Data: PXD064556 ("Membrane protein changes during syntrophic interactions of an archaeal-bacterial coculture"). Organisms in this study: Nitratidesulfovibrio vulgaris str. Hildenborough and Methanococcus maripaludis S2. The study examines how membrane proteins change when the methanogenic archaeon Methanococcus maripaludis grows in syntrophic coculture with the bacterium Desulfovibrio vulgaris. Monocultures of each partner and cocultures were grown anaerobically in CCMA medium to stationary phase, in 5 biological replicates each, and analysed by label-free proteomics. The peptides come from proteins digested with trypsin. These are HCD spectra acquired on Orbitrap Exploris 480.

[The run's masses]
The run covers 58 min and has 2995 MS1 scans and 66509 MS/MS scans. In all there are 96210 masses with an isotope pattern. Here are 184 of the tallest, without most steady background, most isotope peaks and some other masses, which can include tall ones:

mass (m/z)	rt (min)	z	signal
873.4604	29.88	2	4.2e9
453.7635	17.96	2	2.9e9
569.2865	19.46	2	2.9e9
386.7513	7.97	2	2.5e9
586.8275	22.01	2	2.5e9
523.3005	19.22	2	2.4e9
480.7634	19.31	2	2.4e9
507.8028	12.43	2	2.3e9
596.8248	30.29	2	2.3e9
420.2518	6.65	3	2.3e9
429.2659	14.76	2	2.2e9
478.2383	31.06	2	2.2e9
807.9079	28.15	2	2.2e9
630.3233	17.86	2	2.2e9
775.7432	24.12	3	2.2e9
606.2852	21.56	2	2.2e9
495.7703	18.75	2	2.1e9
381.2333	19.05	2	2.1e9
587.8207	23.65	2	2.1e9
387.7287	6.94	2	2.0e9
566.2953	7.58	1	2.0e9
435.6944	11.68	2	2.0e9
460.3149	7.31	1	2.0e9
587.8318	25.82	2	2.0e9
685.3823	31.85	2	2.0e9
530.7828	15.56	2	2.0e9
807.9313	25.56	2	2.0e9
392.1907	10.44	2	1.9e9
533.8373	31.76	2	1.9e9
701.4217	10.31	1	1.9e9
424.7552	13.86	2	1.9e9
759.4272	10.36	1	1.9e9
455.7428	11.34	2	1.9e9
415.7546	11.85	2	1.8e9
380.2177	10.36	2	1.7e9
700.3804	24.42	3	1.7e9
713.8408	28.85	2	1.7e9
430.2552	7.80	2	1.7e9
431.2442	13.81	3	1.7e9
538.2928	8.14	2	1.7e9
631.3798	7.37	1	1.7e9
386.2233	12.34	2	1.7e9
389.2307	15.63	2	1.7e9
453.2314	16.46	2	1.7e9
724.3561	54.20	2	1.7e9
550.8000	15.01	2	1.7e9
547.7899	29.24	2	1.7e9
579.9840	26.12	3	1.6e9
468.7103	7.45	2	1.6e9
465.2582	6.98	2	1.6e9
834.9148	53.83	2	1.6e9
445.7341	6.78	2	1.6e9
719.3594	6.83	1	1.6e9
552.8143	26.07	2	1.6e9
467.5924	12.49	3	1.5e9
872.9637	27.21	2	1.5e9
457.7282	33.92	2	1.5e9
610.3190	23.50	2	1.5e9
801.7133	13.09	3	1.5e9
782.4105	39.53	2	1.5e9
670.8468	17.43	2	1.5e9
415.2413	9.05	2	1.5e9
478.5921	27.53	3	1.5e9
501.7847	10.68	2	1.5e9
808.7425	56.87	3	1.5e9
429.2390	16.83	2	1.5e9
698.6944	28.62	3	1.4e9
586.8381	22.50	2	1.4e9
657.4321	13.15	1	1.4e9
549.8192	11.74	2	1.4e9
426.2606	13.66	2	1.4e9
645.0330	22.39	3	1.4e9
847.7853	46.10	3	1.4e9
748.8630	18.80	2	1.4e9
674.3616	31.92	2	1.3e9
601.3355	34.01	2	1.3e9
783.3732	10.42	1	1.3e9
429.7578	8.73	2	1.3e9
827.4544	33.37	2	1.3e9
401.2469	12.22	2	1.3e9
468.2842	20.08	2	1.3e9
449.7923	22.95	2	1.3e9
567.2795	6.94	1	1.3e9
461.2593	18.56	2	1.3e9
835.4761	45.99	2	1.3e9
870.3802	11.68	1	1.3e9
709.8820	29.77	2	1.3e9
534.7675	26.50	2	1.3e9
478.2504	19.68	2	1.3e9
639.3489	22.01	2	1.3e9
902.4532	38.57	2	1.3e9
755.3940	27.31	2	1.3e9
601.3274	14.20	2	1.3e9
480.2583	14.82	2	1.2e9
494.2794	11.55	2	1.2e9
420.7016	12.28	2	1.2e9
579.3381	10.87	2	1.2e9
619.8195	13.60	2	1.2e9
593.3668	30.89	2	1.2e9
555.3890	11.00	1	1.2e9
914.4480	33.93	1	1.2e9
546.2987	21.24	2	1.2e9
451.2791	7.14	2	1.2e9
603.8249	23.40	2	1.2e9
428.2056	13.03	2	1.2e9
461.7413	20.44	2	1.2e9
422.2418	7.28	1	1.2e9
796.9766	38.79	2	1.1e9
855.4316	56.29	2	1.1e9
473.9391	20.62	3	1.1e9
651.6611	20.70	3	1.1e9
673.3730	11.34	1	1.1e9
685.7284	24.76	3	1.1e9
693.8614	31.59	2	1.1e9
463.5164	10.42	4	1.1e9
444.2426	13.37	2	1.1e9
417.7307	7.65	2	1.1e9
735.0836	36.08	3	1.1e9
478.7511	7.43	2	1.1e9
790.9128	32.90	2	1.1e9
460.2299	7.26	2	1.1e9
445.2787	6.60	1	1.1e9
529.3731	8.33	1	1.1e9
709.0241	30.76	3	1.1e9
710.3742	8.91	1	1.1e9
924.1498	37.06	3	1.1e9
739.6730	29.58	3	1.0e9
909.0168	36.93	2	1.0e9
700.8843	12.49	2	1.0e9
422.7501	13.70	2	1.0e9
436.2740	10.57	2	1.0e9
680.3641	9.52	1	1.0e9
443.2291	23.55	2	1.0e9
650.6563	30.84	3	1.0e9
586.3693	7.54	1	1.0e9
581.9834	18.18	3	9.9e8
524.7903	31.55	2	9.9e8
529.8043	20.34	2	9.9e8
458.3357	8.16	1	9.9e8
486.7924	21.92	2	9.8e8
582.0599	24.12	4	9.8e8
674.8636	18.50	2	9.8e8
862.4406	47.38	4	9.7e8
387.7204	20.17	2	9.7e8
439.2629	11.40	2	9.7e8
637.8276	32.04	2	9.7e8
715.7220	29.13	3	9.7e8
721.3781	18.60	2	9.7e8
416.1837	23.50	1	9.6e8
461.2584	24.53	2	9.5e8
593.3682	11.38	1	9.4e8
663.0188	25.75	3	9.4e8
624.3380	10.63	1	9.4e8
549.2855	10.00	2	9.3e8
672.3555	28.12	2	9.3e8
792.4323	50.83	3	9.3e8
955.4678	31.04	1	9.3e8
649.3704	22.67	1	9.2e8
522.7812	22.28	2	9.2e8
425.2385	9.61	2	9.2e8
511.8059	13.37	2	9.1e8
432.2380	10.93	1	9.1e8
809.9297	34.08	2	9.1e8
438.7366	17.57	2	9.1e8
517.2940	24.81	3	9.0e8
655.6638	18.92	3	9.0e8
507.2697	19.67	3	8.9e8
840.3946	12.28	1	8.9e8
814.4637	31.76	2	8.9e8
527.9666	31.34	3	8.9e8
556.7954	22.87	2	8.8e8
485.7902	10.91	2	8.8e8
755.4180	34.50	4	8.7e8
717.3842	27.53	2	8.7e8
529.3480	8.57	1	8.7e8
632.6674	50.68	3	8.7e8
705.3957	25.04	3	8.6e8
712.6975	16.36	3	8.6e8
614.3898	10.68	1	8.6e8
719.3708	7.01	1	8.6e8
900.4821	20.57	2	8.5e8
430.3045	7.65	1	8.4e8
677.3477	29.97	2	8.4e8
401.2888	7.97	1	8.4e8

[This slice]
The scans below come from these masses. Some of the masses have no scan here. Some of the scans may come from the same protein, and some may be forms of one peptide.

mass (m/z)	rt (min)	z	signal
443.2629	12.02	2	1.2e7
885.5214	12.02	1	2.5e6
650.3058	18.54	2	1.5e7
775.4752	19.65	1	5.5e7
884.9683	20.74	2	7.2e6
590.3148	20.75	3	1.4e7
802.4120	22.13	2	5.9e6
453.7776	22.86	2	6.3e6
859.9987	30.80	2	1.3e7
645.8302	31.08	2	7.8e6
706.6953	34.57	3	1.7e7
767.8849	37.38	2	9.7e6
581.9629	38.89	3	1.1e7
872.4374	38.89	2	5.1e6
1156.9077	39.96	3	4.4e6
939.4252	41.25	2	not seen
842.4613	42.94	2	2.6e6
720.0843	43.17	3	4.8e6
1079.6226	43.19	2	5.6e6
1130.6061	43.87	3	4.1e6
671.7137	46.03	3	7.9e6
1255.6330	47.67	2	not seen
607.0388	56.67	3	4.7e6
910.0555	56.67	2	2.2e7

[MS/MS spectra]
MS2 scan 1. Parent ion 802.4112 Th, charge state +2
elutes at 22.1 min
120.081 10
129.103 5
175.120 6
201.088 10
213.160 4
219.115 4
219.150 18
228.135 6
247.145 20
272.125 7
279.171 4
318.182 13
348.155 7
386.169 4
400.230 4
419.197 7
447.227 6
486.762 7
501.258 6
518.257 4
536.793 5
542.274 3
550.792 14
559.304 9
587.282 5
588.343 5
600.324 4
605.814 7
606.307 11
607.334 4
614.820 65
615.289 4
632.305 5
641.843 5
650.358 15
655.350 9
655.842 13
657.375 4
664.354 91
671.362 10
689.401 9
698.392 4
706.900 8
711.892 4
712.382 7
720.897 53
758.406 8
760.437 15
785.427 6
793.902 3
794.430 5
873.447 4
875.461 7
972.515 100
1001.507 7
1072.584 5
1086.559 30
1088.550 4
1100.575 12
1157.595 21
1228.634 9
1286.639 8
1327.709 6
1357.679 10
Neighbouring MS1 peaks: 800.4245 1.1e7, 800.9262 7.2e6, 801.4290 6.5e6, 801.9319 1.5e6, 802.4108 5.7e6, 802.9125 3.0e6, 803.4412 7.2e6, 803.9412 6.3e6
Putative peptide: VFAEANPDATAQTLR, probability 99%
From: UvrD/REP helicase (Dvul_2483, A0A0H3ACI7, Nitratidesulfovibrio vulgaris)
Identified fragments: 120.081 is F immonium, 175.120 is y1, 219.150 is a2, 247.145 is b2, 272.125 is internal AEA, 318.182 is b3, 348.155 is internal FAE, 386.169 is internal AEAN, 419.197 is internal FAEA, 447.227 is b4, 486.762 is y9^2, 588.343 is y5, 632.305 is b6, 689.401 is y6, 760.437 is y7, 793.902 is precursor-17^2, 875.461 is y8, 972.515 is y9, 1086.559 is y10, 1157.595 is y11, 1286.639 is y12, 1357.679 is y13

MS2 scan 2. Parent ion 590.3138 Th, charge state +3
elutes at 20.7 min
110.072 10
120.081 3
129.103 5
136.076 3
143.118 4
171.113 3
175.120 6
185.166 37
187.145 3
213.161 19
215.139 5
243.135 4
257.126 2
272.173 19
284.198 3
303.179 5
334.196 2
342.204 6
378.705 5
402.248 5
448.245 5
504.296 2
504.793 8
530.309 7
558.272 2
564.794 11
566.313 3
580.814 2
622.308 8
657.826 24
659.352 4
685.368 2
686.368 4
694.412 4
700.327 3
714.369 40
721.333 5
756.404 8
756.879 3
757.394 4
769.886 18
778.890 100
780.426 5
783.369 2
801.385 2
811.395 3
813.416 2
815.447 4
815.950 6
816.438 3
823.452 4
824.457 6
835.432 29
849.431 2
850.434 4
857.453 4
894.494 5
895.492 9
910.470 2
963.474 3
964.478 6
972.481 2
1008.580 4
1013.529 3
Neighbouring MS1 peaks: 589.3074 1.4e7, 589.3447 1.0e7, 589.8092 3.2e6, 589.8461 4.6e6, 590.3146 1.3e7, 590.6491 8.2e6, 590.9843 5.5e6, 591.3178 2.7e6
Putative peptide: VLELADRDTPEQVAGR, probability 99%
From: UvrD/REP helicase (Dvul_2483, A0A0H3ACI7, Nitratidesulfovibrio vulgaris)
Identified fragments: 143.118 is internal VA-28, 171.113 is internal VA, 175.120 is y1, 185.166 is a2, 213.161 is b2, 215.139 is internal LE-28, 243.135 is internal LE, 303.179 is y3, 342.204 is b3, 378.705 is y7^2, 402.248 is y4, 530.309 is y5, 564.794 is y10^2, 622.308 is y11^2, 657.826 is y12^2, 659.352 is y6, 714.369 is y13^2, 756.404 is y7, 769.886 is y14-18^2, 778.890 is y14^2, 780.426 is b7-17, 835.432 is y15^2, 857.453 is y8, 972.481 is y9, 1013.529 is b9

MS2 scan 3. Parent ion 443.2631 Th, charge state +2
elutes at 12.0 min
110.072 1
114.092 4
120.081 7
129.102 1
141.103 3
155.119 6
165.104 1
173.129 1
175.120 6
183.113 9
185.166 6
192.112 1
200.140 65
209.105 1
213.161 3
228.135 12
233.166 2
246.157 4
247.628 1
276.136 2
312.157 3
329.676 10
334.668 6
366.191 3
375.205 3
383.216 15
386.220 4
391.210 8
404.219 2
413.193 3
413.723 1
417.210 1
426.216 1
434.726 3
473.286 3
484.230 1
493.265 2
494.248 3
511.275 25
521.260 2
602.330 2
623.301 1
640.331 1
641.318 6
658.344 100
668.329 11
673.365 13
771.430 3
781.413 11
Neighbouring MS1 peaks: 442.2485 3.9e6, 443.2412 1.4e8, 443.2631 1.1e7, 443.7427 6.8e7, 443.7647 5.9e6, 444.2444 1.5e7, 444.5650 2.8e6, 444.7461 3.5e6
Putative peptide: LVAEGVAAR, probability 90%
From: UvrD/REP helicase (Dvul_2483, A0A0H3ACI7, Nitratidesulfovibrio vulgaris)
Identified fragments: 175.120 is y1, 185.166 is a2, 213.161 is b2, 246.157 is y2, 473.286 is y5, 602.330 is y6, 673.365 is y7

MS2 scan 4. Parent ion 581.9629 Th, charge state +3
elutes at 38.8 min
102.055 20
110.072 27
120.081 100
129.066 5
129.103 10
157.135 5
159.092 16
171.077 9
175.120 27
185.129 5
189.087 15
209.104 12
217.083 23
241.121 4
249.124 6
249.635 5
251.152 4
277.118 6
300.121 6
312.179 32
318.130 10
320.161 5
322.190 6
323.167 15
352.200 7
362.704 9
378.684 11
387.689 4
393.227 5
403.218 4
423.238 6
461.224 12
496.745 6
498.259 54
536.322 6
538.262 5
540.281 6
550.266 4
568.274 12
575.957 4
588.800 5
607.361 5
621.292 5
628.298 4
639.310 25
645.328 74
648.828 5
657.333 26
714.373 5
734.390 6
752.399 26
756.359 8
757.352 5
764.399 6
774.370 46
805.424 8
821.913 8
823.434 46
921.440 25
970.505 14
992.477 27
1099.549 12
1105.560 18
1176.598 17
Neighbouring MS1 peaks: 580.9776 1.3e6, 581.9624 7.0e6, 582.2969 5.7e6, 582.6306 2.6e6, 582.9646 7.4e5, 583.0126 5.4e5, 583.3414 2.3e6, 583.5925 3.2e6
Putative peptide: TDTLHALAFEFWHR, probability 99%
From: UvrD/REP helicase (Dvul_2483, A0A0H3ACI7, Nitratidesulfovibrio vulgaris)
Identified fragments: 102.055 is E immonium, 110.072 is H immonium, 120.081 is F immonium, 157.135 is internal AL-28, 159.092 is W immonium, 175.120 is y1, 185.129 is internal AL, 189.087 is a2, 209.104 is internal HA, 217.083 is b2, 241.121 is y3-17^2, 249.124 is internal FE-28, 249.635 is y3^2, 251.152 is internal LH, 277.118 is internal FE, 300.121 is b3-18, 312.179 is y2, 318.130 is b3, 320.161 is b6^2, 322.190 is internal LHA, 323.167 is y4^2, 352.200 is internal TLH, 378.684 is y5-18^2, 387.689 is y5^2, 393.227 is internal HALA, 403.218 is b8-18^2, 423.238 is internal TLHA, 461.224 is y6^2, 496.745 is y7^2, 498.259 is y3, 540.281 is a5, 568.274 is b5, 575.957 is precursor-18^3, 588.800 is y9^2, 628.298 is y4-17, 639.310 is b6, 645.328 is y4, 657.333 is y10^2, 734.390 is b7-18, 752.399 is b7, 756.359 is y5-18, 764.399 is y12^2, 774.370 is y5, 805.424 is b8-18, 821.913 is y13^2, 823.434 is b8, 921.440 is y6, 970.505 is b9, 992.477 is y7, 1099.549 is b10, 1105.560 is y8, 1176.598 is y9

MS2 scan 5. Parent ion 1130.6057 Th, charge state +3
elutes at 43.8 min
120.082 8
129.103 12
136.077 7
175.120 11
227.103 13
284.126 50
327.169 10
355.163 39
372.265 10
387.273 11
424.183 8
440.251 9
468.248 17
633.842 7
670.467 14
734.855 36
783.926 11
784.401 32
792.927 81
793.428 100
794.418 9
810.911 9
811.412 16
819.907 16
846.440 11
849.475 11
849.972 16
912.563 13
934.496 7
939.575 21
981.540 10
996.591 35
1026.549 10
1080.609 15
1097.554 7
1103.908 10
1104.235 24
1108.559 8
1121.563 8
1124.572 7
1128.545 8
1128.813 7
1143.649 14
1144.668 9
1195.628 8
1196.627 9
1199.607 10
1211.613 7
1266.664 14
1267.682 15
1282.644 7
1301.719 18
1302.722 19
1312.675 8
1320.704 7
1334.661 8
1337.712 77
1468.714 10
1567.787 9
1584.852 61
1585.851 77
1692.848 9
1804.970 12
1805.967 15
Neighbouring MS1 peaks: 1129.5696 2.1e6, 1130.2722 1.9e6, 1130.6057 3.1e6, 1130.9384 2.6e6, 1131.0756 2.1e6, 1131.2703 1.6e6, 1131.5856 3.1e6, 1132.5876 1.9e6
Putative peptide: SLIGSTAHTLVDAAPEGALPGEGTFGPGDIAVLVR picked at isotope +1, probability 90%
From: UvrD/REP helicase (Dvul_2483, A0A0H3ACI7, Nitratidesulfovibrio vulgaris)
Identified fragments: 120.082 is F immonium, 175.120 is y1, 227.103 is internal PE, 284.126 is internal PEG, 355.163 is internal DAAP, 387.273 is y3, 440.251 is b5-18, 468.248 is internal PEGAL, 633.842 is b13^2, 670.467 is y6, 783.926 is y16-18^2, 784.401 is y16-17^2, 792.927 is y16^2, 793.428 is y16^2 isotope, 810.911 is b17^2, 811.412 is b17^2 isotope, 846.440 is b18^2, 849.475 is y17^2, 849.972 is y17^2 isotope, 939.575 is y9, 981.540 is b10, 996.591 is y10, 1026.549 is y21^2, 1080.609 is b11, 1124.572 is precursor-17^3, 1143.649 is y11, 1195.628 is b12, 1196.627 is b12 isotope, 1266.664 is b13, 1301.719 is y13, 1302.722 is y13 isotope, 1337.712 is b14, 1584.852 is y16, 1585.851 is y33-18^2, 1804.970 is b19, 1805.967 is b19 isotope

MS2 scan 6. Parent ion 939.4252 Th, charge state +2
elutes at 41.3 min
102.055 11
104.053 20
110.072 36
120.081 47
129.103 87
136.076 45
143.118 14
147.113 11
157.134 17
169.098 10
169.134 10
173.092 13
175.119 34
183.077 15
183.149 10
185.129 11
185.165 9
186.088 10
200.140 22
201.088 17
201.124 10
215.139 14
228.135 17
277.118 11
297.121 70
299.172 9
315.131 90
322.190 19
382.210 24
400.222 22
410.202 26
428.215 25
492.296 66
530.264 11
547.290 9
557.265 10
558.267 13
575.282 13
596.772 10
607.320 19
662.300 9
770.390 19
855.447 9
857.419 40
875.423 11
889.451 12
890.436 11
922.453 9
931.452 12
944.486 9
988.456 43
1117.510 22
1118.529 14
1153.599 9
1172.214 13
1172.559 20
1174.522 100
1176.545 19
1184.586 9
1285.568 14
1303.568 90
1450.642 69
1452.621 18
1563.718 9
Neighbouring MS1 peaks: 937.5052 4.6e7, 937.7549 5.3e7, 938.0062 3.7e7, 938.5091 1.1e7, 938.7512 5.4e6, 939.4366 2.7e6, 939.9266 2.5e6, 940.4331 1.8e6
Putative peptide: EANLFEGEMSYDGIFR, probability 99%
From: UvrD/REP helicase (Dvul_2483, A0A0H3ACI7, Nitratidesulfovibrio vulgaris)
Identified fragments: 102.055 is a1, 104.053 is M immonium, 120.081 is F immonium, 136.076 is Y immonium, 173.092 is a2, 175.119 is y1, 183.077 is b2-18, 186.088 is internal AN, 200.140 is internal NL-28, 201.088 is b2, 228.135 is internal NL, 277.118 is internal FE, 297.121 is b3-18, 299.172 is internal ANL, 315.131 is b3, 322.190 is y2, 400.222 is a4, 410.202 is b4-18, 428.215 is b4, 492.296 is y4, 547.290 is a5, 557.265 is b5-18, 575.282 is b5, 607.320 is y5, 770.390 is y6, 857.419 is y7, 988.456 is y8, 1117.510 is y9, 1174.522 is y10, 1285.568 is y11-18, 1303.568 is y11, 1450.642 is y12, 1563.718 is y13

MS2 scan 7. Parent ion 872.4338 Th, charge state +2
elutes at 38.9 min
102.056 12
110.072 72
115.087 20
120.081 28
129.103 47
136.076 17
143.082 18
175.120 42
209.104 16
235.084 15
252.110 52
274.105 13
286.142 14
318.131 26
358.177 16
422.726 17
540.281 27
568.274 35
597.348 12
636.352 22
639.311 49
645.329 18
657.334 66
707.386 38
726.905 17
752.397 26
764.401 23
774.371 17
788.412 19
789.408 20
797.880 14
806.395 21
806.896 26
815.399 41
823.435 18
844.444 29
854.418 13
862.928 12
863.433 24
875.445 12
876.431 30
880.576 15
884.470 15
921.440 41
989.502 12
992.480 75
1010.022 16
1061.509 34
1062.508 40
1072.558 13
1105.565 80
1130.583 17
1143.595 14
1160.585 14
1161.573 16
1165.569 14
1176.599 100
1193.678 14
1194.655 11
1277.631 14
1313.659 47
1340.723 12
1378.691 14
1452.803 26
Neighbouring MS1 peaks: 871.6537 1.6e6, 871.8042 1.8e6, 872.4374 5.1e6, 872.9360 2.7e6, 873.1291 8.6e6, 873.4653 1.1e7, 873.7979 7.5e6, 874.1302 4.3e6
The same neutral mass as scan 4, at another charge and at about the same time. The peaks in common include scan 4's y4, y5, y6, y7, y8, y9, y10^2 and y12^2.
Putative peptide: TDTLHALAFEFWHR, probability 90%
From: UvrD/REP helicase (Dvul_2483, A0A0H3ACI7, Nitratidesulfovibrio vulgaris)
Identified fragments: 102.056 is E immonium, 110.072 is H immonium, 120.081 is F immonium, 175.120 is y1, 209.104 is internal HA, 318.131 is b3, 540.281 is a5, 568.274 is b5, 639.311 is b6, 645.329 is y4, 657.334 is y10^2, 752.397 is b7, 764.401 is y12^2, 774.371 is y5, 823.435 is b8, 863.433 is precursor-18^2, 921.440 is y6, 992.480 is y7, 1105.565 is y8, 1176.599 is y9, 1313.659 is y10

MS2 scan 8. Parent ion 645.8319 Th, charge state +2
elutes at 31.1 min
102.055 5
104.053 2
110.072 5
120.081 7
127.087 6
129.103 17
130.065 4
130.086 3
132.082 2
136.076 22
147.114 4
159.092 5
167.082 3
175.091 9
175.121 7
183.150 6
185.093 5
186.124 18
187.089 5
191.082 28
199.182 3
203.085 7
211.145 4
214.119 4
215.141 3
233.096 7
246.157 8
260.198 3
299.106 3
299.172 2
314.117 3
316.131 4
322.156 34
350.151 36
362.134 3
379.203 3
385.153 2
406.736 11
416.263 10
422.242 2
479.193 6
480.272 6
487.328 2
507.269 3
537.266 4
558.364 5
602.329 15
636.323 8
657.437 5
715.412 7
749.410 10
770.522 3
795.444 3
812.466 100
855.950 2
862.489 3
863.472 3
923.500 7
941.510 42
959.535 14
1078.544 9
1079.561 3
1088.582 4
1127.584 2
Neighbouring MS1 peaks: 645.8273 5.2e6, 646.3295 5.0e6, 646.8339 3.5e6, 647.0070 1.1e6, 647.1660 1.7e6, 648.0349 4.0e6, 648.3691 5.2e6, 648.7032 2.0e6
Putative peptide: YWEPLGEGIAR, probability 99%
From: UvrD/REP helicase (Dvul_2483, A0A0H3ACI7, Nitratidesulfovibrio vulgaris)
Identified fragments: 102.055 is E immonium, 136.076 is Y immonium, 159.092 is W immonium, 175.121 is y1, 183.150 is internal PL-28, 211.145 is internal PL, 246.157 is y2, 316.131 is internal WE, 322.156 is a2, 350.151 is b2, 406.736 is y8^2, 416.263 is y4, 479.193 is b3, 602.329 is y6, 715.412 is y7, 795.444 is y8-17, 812.466 is y8, 923.500 is y9-18, 941.510 is y9, 1127.584 is y10

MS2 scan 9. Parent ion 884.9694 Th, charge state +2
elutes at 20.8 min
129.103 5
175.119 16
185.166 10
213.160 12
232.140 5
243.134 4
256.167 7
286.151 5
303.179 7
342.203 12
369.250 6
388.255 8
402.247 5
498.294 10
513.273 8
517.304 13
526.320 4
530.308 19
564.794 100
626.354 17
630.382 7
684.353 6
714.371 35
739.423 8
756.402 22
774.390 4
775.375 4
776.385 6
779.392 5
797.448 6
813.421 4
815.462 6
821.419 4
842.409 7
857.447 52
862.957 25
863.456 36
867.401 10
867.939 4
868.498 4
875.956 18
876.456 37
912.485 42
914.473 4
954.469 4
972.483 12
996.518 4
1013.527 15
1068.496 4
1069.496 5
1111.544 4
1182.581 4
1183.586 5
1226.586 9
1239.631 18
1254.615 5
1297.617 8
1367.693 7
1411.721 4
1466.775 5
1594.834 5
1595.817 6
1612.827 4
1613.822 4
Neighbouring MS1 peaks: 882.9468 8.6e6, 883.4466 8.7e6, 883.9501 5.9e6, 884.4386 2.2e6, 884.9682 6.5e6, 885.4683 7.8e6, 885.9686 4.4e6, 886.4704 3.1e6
The same neutral mass as scan 2, in a different charge state and at about the same time. Shared peaks include that scan's y3, y4, y5, y7, y8, y9, y10^2 and y13^2.
Putative peptide: VLELADRDTPEQVAGR, probability 99%
From: UvrD/REP helicase (Dvul_2483, A0A0H3ACI7, Nitratidesulfovibrio vulgaris)
Identified fragments: 175.119 is y1, 185.166 is a2, 213.160 is b2, 232.140 is y2, 243.134 is internal LE, 286.151 is y3-17, 303.179 is y3, 342.203 is b3, 402.247 is y4, 513.273 is y5-17, 526.320 is b5, 530.308 is y5, 564.794 is y10^2, 684.353 is b12^2, 714.371 is y13^2, 756.402 is y7, 797.448 is b7, 857.447 is y8, 875.956 is precursor-18^2, 876.456 is precursor-17^2, 912.485 is b8, 954.469 is y9-18, 972.483 is y9, 996.518 is b9-17, 1013.527 is b9, 1111.544 is y10-17, 1226.586 is y11-17, 1239.631 is b11, 1297.617 is y12-17, 1367.693 is b12, 1466.775 is b13, 1594.834 is b15

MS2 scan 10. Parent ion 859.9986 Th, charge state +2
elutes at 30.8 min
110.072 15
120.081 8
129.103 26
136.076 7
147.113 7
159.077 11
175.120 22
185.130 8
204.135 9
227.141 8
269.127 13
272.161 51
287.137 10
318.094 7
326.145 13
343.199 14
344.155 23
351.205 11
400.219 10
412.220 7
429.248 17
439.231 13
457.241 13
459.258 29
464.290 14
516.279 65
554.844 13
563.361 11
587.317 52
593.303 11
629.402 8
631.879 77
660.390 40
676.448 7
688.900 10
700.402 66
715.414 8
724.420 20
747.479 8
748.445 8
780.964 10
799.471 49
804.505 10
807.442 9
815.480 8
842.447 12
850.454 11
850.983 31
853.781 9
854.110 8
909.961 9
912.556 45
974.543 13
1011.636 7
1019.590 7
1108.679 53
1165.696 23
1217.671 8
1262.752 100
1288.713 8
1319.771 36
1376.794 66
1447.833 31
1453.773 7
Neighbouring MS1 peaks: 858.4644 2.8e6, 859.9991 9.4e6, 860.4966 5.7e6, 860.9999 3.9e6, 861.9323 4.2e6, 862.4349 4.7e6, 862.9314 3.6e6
Putative peptide: SAIAGGPGPVLVLAGPGTGK, probability 99%
From: UvrD/REP helicase (Dvul_2483, A0A0H3ACI7, Nitratidesulfovibrio vulgaris)
Identified fragments: 129.103 is y1-18, 147.113 is y1, 159.077 is b2, 185.130 is internal AI, 204.135 is y2, 269.127 is internal GGPG, 272.161 is b3, 343.199 is b4, 351.205 is internal PGPV, 400.219 is b5, 429.248 is a6, 439.231 is b6-18, 457.241 is b6, 459.258 is y5, 464.290 is internal PGPVL, 516.279 is y6, 554.844 is y12^2, 563.361 is internal PGPVLV, 587.317 is y7, 593.303 is b8-18, 631.879 is y14^2, 660.390 is y15^2, 688.900 is y16^2, 700.402 is y8, 715.414 is y17-18^2, 724.420 is y17^2, 780.964 is y18^2, 799.471 is y9, 807.442 is b10, 850.983 is precursor-18^2, 912.556 is y10, 1019.590 is b12, 1108.679 is y12, 1165.696 is y13, 1262.752 is y14, 1319.771 is y15, 1376.794 is y16, 1447.833 is y17

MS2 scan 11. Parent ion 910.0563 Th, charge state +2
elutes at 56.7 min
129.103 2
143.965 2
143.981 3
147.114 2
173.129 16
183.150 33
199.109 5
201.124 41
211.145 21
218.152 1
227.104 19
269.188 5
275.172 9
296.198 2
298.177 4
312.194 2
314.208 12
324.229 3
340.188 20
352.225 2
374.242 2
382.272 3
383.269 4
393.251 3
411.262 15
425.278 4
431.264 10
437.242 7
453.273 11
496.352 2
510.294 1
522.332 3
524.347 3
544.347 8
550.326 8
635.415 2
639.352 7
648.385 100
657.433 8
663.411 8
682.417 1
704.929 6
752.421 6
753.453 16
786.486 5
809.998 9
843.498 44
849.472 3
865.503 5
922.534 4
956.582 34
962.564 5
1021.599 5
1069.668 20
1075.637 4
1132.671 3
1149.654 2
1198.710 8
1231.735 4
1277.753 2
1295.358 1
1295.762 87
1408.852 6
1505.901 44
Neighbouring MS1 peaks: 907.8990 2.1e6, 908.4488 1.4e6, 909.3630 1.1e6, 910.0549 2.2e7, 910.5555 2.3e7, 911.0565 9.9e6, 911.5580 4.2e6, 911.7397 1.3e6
Putative peptide: SLIPLPEILGEILGVGAK, probability 99%
From: UvrD/REP helicase (Dvul_2483, A0A0H3ACI7, Nitratidesulfovibrio vulgaris)
Identified fragments: 129.103 is y1-18, 147.114 is y1, 173.129 is a2, 183.150 is internal IP-28, 199.109 is internal PE-28, 201.124 is b2, 211.145 is internal IP, 218.152 is y2, 227.104 is internal PE, 275.172 is y3, 296.198 is b3-18, 314.208 is b3, 324.229 is internal LIP, 340.188 is internal LPE, 374.242 is y4, 383.269 is a4, 393.251 is b4-18, 411.262 is b4, 431.264 is y5, 437.242 is internal PLPE, 453.273 is internal LPEI, 496.352 is a5, 510.294 is internal PEILG, 524.347 is b5, 544.347 is y6, 550.326 is internal PLPEI, 648.385 is y13^2, 657.433 is y7, 663.411 is internal PLPEIL, 704.929 is y14^2, 753.453 is y15^2, 809.998 is y16^2, 843.498 is y9, 956.582 is y10, 1069.668 is y11, 1198.710 is y12, 1277.753 is y13-18, 1295.762 is y13, 1408.852 is y14, 1505.901 is y15

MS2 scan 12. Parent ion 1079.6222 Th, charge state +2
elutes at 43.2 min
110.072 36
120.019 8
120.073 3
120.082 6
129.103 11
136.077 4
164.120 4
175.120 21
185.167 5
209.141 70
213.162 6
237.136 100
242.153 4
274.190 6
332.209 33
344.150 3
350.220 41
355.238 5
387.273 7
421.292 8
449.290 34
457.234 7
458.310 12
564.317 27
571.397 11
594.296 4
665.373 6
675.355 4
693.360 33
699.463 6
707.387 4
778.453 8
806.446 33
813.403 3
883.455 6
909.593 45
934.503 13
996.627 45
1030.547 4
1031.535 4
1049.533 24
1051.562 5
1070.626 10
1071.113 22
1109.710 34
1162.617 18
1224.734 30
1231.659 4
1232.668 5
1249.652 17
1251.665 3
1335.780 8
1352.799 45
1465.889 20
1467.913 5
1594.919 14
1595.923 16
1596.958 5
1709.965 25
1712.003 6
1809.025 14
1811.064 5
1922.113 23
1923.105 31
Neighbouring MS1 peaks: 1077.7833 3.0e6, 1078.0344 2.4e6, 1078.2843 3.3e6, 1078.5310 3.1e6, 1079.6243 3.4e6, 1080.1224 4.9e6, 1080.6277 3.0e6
Putative peptide: HVLVDEIQDLSPLQLALVR, probability 99%
From: UvrD/REP helicase (Dvul_2483, A0A0H3ACI7, Nitratidesulfovibrio vulgaris)
Identified fragments: 110.072 is H immonium, 175.120 is y1, 185.167 is internal VL-28, 209.141 is a2, 213.162 is internal VL, 237.136 is b2, 242.153 is internal IQ, 274.190 is y2, 332.209 is b3-18, 344.150 is internal VDE, 350.220 is b3, 355.238 is internal LQL, 387.273 is y3, 421.292 is a4, 449.290 is b4, 457.234 is internal LVDE, 458.310 is y4, 564.317 is b5, 571.397 is y5, 675.355 is b6-18, 693.360 is b6, 699.463 is y6, 778.453 is a7, 806.446 is b7, 909.593 is y8, 934.503 is b8, 996.627 is y9, 1049.533 is b9, 1070.626 is precursor-18^2, 1071.113 is precursor-17^2, 1109.710 is y10, 1162.617 is b10, 1224.734 is y11, 1249.652 is b11, 1335.780 is y12-17, 1352.799 is y12, 1465.889 is y13, 1594.919 is y14, 1595.923 is y14 isotope, 1709.965 is y15, 1809.025 is y16, 1922.113 is y17, 1923.105 is y17 isotope

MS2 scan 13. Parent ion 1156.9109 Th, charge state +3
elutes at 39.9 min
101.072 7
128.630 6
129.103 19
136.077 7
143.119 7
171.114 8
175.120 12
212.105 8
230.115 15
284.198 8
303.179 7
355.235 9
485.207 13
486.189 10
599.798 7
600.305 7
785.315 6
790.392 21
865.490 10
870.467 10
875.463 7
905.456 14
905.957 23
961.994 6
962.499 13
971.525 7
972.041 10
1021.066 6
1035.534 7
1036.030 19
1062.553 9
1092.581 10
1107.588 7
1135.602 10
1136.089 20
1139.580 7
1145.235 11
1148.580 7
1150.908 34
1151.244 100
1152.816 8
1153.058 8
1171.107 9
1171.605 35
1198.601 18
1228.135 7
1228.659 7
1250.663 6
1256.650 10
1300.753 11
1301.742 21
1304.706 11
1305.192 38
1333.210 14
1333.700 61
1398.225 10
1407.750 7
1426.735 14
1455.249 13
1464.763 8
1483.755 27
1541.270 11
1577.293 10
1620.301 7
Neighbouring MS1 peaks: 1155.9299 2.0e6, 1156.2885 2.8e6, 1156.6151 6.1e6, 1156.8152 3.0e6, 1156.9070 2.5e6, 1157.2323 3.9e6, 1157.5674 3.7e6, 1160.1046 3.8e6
Putative peptide: no peptide assigned

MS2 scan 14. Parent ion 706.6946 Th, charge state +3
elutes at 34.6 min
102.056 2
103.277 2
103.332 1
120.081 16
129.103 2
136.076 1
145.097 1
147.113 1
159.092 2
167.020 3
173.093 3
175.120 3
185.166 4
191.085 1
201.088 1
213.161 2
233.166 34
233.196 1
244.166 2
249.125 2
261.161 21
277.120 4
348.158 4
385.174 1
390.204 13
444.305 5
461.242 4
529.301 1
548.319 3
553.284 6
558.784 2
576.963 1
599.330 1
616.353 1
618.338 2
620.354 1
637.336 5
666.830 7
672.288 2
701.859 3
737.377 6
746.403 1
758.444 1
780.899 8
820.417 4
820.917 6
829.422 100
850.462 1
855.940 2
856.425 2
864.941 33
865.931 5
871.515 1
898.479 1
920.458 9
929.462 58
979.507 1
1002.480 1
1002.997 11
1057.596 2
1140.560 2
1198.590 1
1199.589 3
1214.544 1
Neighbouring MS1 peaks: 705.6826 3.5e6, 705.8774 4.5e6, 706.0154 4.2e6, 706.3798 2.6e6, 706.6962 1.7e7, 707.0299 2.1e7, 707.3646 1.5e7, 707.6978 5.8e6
Putative peptide: LFEAPSAESEAAWIGDRIR, probability 99%
From: UvrD/REP helicase (Dvul_2483, A0A0H3ACI7, Nitratidesulfovibrio vulgaris)
Identified fragments: 102.056 is E immonium, 120.081 is F immonium, 159.092 is W immonium, 173.093 is internal EA-28, 175.120 is y1, 201.088 is internal EA, 233.166 is a2, 249.125 is internal FE-28, 261.161 is b2, 277.120 is internal FE, 348.158 is internal FEA, 385.174 is internal EAPS, 390.204 is b3, 444.305 is y3, 461.242 is b4, 529.301 is y9^2, 576.963 is y16^3, 599.330 is y5-17, 616.353 is y5, 637.336 is y11^2, 701.859 is y12^2, 737.377 is y13^2, 780.899 is y14^2, 820.417 is y15-18^2, 820.917 is y15-18^2 isotope, 829.422 is y15^2, 855.940 is y16-18^2, 856.425 is y16-17^2, 864.941 is y16^2, 920.458 is y17-18^2, 929.462 is y17^2, 1002.997 is y18^2, 1057.596 is y9

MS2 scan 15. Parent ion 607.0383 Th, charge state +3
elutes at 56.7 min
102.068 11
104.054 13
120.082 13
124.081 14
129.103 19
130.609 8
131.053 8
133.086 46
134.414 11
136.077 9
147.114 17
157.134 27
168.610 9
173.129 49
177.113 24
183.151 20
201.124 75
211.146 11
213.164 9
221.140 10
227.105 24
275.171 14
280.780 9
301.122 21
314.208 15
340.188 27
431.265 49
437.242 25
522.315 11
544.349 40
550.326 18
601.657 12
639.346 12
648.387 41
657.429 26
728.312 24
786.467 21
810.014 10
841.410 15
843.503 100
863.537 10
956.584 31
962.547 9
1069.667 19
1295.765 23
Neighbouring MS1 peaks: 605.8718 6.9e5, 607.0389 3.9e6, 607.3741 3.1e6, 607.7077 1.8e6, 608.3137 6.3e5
Same neutral mass as scan 11, in a different charge state and at about the same time. The peaks in common include that scan's y5, y6, y7, y9, y10, y11, y13 and y13^2.
Putative peptide: SLIPLPEILGEILGVGAK, probability 99%
From: UvrD/REP helicase (Dvul_2483, A0A0H3ACI7, Nitratidesulfovibrio vulgaris)
Identified fragments: 129.103 is y1-18, 147.114 is y1, 173.129 is a2, 183.151 is internal IP-28, 201.124 is b2, 211.146 is internal IP, 227.105 is internal PE, 275.171 is y3, 314.208 is b3, 340.188 is internal LPE, 431.265 is y5, 437.242 is internal PLPE, 544.349 is y6, 550.326 is internal PLPEI, 648.387 is y13^2, 657.429 is y7, 786.467 is y8, 843.503 is y9, 863.537 is b8, 956.584 is y10, 1069.667 is y11, 1295.765 is y13

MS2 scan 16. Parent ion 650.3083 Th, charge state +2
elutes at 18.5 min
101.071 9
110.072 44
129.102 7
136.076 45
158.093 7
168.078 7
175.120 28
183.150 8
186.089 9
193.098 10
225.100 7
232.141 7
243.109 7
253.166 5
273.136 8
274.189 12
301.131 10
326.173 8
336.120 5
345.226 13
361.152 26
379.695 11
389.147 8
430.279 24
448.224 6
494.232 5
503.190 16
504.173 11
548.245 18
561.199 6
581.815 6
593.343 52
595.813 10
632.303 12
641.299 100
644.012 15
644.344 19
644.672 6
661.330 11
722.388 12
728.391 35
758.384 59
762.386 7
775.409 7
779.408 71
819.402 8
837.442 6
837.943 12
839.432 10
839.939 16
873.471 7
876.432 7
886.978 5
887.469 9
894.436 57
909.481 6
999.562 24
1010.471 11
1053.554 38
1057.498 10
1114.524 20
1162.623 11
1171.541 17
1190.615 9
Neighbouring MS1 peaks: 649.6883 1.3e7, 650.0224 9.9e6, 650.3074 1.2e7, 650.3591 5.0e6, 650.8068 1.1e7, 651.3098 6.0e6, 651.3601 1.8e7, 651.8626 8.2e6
Putative peptide: QGGYDGEYGVVR, probability 99%
From: UvrD/REP helicase (Dvul_2483, A0A0H3ACI7, Nitratidesulfovibrio vulgaris)
Identified fragments: 101.071 is a1, 136.076 is Y immonium, 158.093 is a2, 168.078 is b2-18, 175.120 is y1, 186.089 is b2, 225.100 is b3-18, 243.109 is b3, 274.189 is y2, 336.120 is internal GYD, 389.147 is b4-17, 430.279 is y4, 503.190 is b5-18, 504.173 is b5-17, 561.199 is b6-17, 593.343 is y5, 641.299 is precursor-18^2, 722.388 is y6, 762.386 is y7-17, 779.408 is y7, 876.432 is y8-18, 894.436 is y8, 1057.498 is y9, 1114.524 is y10, 1171.541 is y11

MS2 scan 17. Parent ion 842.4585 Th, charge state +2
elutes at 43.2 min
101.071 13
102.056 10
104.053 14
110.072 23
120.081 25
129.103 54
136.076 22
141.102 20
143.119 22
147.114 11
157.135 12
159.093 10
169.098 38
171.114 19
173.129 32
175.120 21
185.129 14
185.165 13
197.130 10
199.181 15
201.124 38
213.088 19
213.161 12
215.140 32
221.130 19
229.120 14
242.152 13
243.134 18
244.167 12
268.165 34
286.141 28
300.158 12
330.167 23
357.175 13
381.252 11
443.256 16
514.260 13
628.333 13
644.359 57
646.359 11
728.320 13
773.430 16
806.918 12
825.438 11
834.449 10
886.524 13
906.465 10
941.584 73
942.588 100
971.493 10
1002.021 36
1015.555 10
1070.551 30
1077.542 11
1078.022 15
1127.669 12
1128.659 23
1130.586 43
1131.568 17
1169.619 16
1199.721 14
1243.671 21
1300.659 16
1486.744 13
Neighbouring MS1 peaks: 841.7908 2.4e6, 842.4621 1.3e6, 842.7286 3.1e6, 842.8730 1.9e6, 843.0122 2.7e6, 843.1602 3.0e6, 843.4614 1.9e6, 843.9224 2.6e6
Putative peptide: GALDEAWPGLSVVTLR, probability 55%
From: UvrD/REP helicase (Dvul_2483, A0A0H3ACI7, Nitratidesulfovibrio vulgaris), if the peptide is right
Identified fragments: 101.071 is a2, 102.056 is E immonium, 159.093 is W immonium, 175.120 is y1, 242.152 is b3, 357.175 is b4, 941.584 is y9, 1127.669 is y10

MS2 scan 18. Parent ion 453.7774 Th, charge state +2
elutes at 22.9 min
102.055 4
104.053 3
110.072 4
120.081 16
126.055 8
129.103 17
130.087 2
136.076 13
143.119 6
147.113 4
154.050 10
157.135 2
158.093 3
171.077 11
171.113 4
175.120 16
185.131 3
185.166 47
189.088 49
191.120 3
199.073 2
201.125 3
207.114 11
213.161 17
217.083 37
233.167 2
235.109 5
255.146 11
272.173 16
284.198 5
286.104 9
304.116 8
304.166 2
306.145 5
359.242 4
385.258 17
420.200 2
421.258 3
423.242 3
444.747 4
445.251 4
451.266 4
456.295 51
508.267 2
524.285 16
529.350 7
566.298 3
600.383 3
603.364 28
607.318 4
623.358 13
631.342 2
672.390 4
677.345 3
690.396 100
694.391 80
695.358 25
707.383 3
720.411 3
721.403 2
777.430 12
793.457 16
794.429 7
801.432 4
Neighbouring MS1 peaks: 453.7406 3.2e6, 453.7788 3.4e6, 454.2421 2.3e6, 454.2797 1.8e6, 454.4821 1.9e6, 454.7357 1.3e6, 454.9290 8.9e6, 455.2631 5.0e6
Putative peptide: IVAVTFTR, probability 99%
From: UvrD/REP helicase (Dvul_2483, A0A0H3ACI7, Nitratidesulfovibrio vulgaris)
Identified fragments: 120.081 is F immonium, 158.093 is y1-17, 175.120 is y1, 185.166 is a2, 213.161 is b2, 284.198 is b3, 524.285 is y4, 623.358 is y5, 694.391 is y6, 793.457 is y7
Another precursor seems to contribute: SESFALPR (2+), giving 217.083 is b2, 272.173 is y2, 304.116 is b3, 385.258 is y3, 456.295 is y4, 603.364 is y5, 690.396 is y6

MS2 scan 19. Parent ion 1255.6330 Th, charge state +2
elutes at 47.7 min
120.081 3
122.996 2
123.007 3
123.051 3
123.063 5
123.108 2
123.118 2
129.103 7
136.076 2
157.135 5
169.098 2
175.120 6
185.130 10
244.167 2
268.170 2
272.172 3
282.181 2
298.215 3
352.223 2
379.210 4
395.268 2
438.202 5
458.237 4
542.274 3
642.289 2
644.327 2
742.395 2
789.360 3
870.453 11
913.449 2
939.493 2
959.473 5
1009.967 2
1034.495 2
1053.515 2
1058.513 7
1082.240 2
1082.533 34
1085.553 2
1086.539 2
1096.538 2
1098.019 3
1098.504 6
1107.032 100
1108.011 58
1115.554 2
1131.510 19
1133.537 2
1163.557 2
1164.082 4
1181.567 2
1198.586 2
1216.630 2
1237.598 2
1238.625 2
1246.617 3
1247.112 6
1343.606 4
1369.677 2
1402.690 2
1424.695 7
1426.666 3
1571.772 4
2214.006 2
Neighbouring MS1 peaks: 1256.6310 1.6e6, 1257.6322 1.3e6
Putative peptide: ALLPPGGEGFFGIGDPDQSIYGFR, probability 99%
From: UvrD/REP helicase (Dvul_2483, A0A0H3ACI7, Nitratidesulfovibrio vulgaris)
Identified fragments: 120.081 is F immonium, 136.076 is Y immonium, 157.135 is a2, 175.120 is y1, 185.130 is b2, 298.215 is b3, 379.210 is y3, 395.268 is b4, 438.202 is internal PPGGE, 542.274 is y4, 742.395 is y6, 870.453 is y7, 939.493 is b10, 1009.967 is y19^2, 1058.513 is y20^2, 1082.533 is y9, 1098.019 is y21-18^2, 1098.504 is y21-17^2, 1107.032 is y21^2, 1163.557 is y22^2, 1246.617 is precursor-18^2, 1247.112 is precursor-17^2, 1424.695 is y13, 1571.772 is y14

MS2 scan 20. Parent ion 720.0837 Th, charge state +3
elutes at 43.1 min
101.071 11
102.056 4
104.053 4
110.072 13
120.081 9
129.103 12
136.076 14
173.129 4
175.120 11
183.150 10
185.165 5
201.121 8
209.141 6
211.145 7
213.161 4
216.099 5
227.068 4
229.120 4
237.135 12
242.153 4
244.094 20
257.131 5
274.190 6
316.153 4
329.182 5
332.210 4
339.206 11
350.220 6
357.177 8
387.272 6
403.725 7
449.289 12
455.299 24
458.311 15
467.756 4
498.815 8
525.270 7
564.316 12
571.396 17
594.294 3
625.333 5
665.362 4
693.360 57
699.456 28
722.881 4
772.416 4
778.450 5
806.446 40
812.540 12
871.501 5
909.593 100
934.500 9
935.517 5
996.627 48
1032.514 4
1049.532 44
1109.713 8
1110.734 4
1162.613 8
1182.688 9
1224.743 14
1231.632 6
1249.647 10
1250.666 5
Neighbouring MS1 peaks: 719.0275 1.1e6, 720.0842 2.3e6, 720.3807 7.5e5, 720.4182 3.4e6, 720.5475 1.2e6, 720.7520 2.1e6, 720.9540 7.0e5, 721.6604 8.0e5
The same neutral mass as scan 12, at another charge and at about the same time. Shared peaks include scan 12's y3, y4, y5, y6, y8, y9, y10 and y11.
Putative peptide: HVLVDEIQDLSPLQLALVR, probability 99%
From: UvrD/REP helicase (Dvul_2483, A0A0H3ACI7, Nitratidesulfovibrio vulgaris)
Identified fragments: 101.071 is Q immonium, 102.056 is E immonium, 110.072 is H immonium, 175.120 is y1, 183.150 is internal PL-28, 185.165 is internal VL-28, 209.141 is a2, 211.145 is internal PL, 213.161 is internal VL, 216.099 is internal QD-28, 229.120 is internal DL, 237.135 is b2, 242.153 is internal IQ, 244.094 is internal QD, 274.190 is y2, 316.153 is internal DLS, 332.210 is b3-18, 339.206 is internal PLQ, 350.220 is b3, 357.177 is internal IQD, 387.272 is y3, 403.725 is b7^2, 449.289 is b4, 455.299 is y8^2, 458.311 is y4, 467.756 is b8^2, 498.815 is y9^2, 525.270 is b9^2, 564.316 is b5, 571.396 is y5, 625.333 is b11^2, 665.362 is a6, 693.360 is b6, 699.456 is y6, 778.450 is a7, 806.446 is b7, 812.540 is y7, 909.593 is y8, 934.500 is b8, 996.627 is y9, 1032.514 is b9-17, 1049.532 is b9, 1109.713 is y10, 1162.613 is b10, 1224.743 is y11, 1231.632 is b11-18, 1249.647 is b11

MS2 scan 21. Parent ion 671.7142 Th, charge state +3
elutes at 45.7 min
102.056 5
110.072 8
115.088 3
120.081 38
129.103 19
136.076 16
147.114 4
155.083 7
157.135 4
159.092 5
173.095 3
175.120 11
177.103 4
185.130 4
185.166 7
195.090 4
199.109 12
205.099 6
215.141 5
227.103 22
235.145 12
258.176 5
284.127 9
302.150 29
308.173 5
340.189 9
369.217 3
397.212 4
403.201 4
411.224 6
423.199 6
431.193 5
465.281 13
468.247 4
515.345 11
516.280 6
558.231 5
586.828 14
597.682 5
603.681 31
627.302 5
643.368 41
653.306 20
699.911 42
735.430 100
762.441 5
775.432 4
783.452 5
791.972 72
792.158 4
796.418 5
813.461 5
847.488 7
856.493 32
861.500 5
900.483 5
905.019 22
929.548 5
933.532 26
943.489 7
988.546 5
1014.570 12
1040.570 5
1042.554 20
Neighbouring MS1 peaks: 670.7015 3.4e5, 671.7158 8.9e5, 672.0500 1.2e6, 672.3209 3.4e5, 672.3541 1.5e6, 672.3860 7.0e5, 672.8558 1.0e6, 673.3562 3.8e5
Putative peptide: FGPELAILQDVSLDALRR, probability 99%
From: UvrD/REP helicase (Dvul_2483, A0A0H3ACI7, Nitratidesulfovibrio vulgaris)
Identified fragments: 102.056 is E immonium, 120.081 is F immonium, 155.083 is internal GP, 157.135 is internal LA-28, 175.120 is y1, 177.103 is a2, 185.130 is internal LA, 199.109 is internal PE-28, 205.099 is b2, 227.103 is internal PE, 258.176 is y4^2, 284.127 is internal GPE, 302.150 is b3, 340.189 is internal PEL, 397.212 is internal GPEL, 403.201 is a4, 411.224 is internal PELA, 431.193 is b4, 465.281 is y8^2, 515.345 is y4, 586.828 is y10^2, 603.681 is y16^3, 643.368 is y11^2, 699.911 is y12^2, 735.430 is y13^2, 783.452 is y14-17^2, 791.972 is y14^2, 813.461 is y7-17, 847.488 is y15-18^2, 856.493 is y15^2, 905.019 is y16^2, 933.532 is y17^2

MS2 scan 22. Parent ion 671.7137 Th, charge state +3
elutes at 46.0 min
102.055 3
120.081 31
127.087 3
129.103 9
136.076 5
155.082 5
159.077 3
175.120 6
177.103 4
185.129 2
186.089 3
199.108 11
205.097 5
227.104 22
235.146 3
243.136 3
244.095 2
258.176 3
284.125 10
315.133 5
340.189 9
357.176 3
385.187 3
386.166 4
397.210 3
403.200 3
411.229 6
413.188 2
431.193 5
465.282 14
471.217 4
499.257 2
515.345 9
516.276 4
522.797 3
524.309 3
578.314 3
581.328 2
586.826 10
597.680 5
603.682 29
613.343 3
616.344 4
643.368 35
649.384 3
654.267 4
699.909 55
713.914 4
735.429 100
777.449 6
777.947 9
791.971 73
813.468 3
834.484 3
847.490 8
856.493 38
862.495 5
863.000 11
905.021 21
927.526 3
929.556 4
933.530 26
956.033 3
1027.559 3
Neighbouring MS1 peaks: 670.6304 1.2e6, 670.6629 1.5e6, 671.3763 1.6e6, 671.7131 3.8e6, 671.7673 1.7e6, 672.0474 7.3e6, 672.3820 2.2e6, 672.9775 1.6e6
The same precursor as scan 21 and at about the same time. The peaks in common include that scan's y11^2, y12^2, y13^2, y14^2, y15^2, y16^2, y16^3 and y17^2.
Putative peptide: FGPELAILQDVSLDALRR, probability 99%
From: UvrD/REP helicase (Dvul_2483, A0A0H3ACI7, Nitratidesulfovibrio vulgaris)
Identified fragments: 102.055 is E immonium, 120.081 is F immonium, 127.087 is internal GP-28, 155.082 is internal GP, 175.120 is y1, 177.103 is a2, 185.129 is internal LA, 199.108 is internal PE-28, 205.097 is b2, 227.104 is internal PE, 243.136 is internal EL, 244.095 is internal QD, 258.176 is y4^2, 284.125 is internal GPE, 340.189 is internal PEL, 357.176 is internal LQD, 397.210 is internal GPEL, 403.200 is a4, 411.229 is internal PELA, 413.188 is b4-18, 431.193 is b4, 465.282 is y8^2, 515.345 is y4, 522.797 is y9^2, 524.309 is internal PELAI, 578.314 is y10-17^2, 586.826 is y10^2, 603.682 is y16^3, 613.343 is y5-17, 643.368 is y11^2, 699.909 is y12^2, 735.429 is y13^2, 791.971 is y14^2, 813.468 is y7-17, 847.490 is y15-18^2, 856.493 is y15^2, 905.021 is y16^2, 929.556 is y8, 933.530 is y17^2, 1027.559 is y9-17

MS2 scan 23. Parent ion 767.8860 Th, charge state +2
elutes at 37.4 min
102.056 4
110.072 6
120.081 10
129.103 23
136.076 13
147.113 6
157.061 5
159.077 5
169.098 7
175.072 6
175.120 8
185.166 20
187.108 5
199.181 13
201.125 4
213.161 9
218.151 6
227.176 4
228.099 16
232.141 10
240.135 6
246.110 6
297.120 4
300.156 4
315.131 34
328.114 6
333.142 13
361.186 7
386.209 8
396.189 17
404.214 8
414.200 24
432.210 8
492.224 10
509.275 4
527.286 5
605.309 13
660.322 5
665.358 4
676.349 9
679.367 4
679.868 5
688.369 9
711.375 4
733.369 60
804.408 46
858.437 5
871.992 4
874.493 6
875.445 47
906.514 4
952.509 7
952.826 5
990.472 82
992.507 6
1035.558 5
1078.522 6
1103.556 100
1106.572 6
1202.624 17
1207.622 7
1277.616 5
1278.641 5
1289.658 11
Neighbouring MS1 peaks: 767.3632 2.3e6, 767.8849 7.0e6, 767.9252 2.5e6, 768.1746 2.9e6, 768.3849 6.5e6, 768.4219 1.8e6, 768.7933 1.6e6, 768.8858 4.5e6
Putative peptide: SSASVLDAAGALMEGR, probability 99%
From: UvrD/REP helicase (Dvul_2483, A0A0H3ACI7, Nitratidesulfovibrio vulgaris)
Identified fragments: 102.056 is E immonium, 157.061 is b2-18, 159.077 is internal SA, 169.098 is internal SV-18, 175.072 is b2, 175.120 is y1, 185.166 is internal VL-28, 187.108 is internal SV, 213.161 is internal VL, 228.099 is b3-18, 232.141 is y2, 246.110 is b3, 300.156 is internal LDA, 315.131 is b4-18, 333.142 is b4, 361.186 is y3, 404.214 is a5, 414.200 is b5-18, 432.210 is b5, 492.224 is y4, 527.286 is b6-18, 605.309 is y5, 660.322 is b7, 676.349 is y6, 733.369 is y7, 804.408 is y8, 875.445 is y9, 990.472 is y10, 1103.556 is y11, 1202.624 is y12, 1289.658 is y13

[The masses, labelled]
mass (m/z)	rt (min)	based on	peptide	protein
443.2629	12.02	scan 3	LVAEGVAAR	UvrD/REP helicase (A0A0H3ACI7)
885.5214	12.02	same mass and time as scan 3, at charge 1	LVAEGVAAR	UvrD/REP helicase (A0A0H3ACI7)
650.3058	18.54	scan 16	QGGYDGEYGVVR	UvrD/REP helicase (A0A0H3ACI7)
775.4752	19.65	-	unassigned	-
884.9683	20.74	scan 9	VLELADRDTPEQVAGR	UvrD/REP helicase (A0A0H3ACI7)
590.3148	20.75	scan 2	VLELADRDTPEQVAGR	UvrD/REP helicase (A0A0H3ACI7)
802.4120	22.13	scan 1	VFAEANPDATAQTLR	UvrD/REP helicase (A0A0H3ACI7)
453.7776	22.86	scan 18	IVAVTFTR	UvrD/REP helicase (A0A0H3ACI7)
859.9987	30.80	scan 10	SAIAGGPGPVLVLAGPGTGK	UvrD/REP helicase (A0A0H3ACI7)
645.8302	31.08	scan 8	YWEPLGEGIAR	UvrD/REP helicase (A0A0H3ACI7)
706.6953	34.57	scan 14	LFEAPSAESEAAWIGDRIR	UvrD/REP helicase (A0A0H3ACI7)
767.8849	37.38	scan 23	SSASVLDAAGALMEGR	UvrD/REP helicase (A0A0H3ACI7)
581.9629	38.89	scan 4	TDTLHALAFEFWHR	UvrD/REP helicase (A0A0H3ACI7)
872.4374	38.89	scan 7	TDTLHALAFEFWHR	UvrD/REP helicase (A0A0H3ACI7)
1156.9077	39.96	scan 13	unassigned	-
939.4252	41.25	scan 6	EANLFEGEMSYDGIFR	UvrD/REP helicase (A0A0H3ACI7)
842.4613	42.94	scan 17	GALDEAWPGLSVVTLR (uncertain)	UvrD/REP helicase (A0A0H3ACI7), if the peptide is right
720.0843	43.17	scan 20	HVLVDEIQDLSPLQLALVR	UvrD/REP helicase (A0A0H3ACI7)
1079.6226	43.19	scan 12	HVLVDEIQDLSPLQLALVR	UvrD/REP helicase (A0A0H3ACI7)
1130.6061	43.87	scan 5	SLIGSTAHTLVDAAPEGALPGEGTFGPGDIAVLVR picked at isotope +1	UvrD/REP helicase (A0A0H3ACI7)
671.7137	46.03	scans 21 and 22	FGPELAILQDVSLDALRR	UvrD/REP helicase (A0A0H3ACI7)
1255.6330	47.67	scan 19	ALLPPGGEGFFGIGDPDQSIYGFR	UvrD/REP helicase (A0A0H3ACI7)
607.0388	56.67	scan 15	SLIPLPEILGEILGVGAK	UvrD/REP helicase (A0A0H3ACI7)
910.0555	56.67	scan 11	SLIPLPEILGEILGVGAK	UvrD/REP helicase (A0A0H3ACI7)

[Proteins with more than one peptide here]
- Scans 1, 2, 3, 4, 5, 6, 7, 8, 9, 10, 11, 12, 14, 15, 16, 18, 19, 20, 21, 22 and 23: 16 peptides of UvrD/REP helicase (Dvul_2483, A0A0H3ACI7, Nitratidesulfovibrio vulgaris). These scans cover residues 237-252, 315-330, 335-352, 367-395, 404-415, 549-568, 579-587, 589-596, 619-632, 649-663, 724-766, 794-809 and 827-880 of its 1127 residues. Scan 17 may belong here too.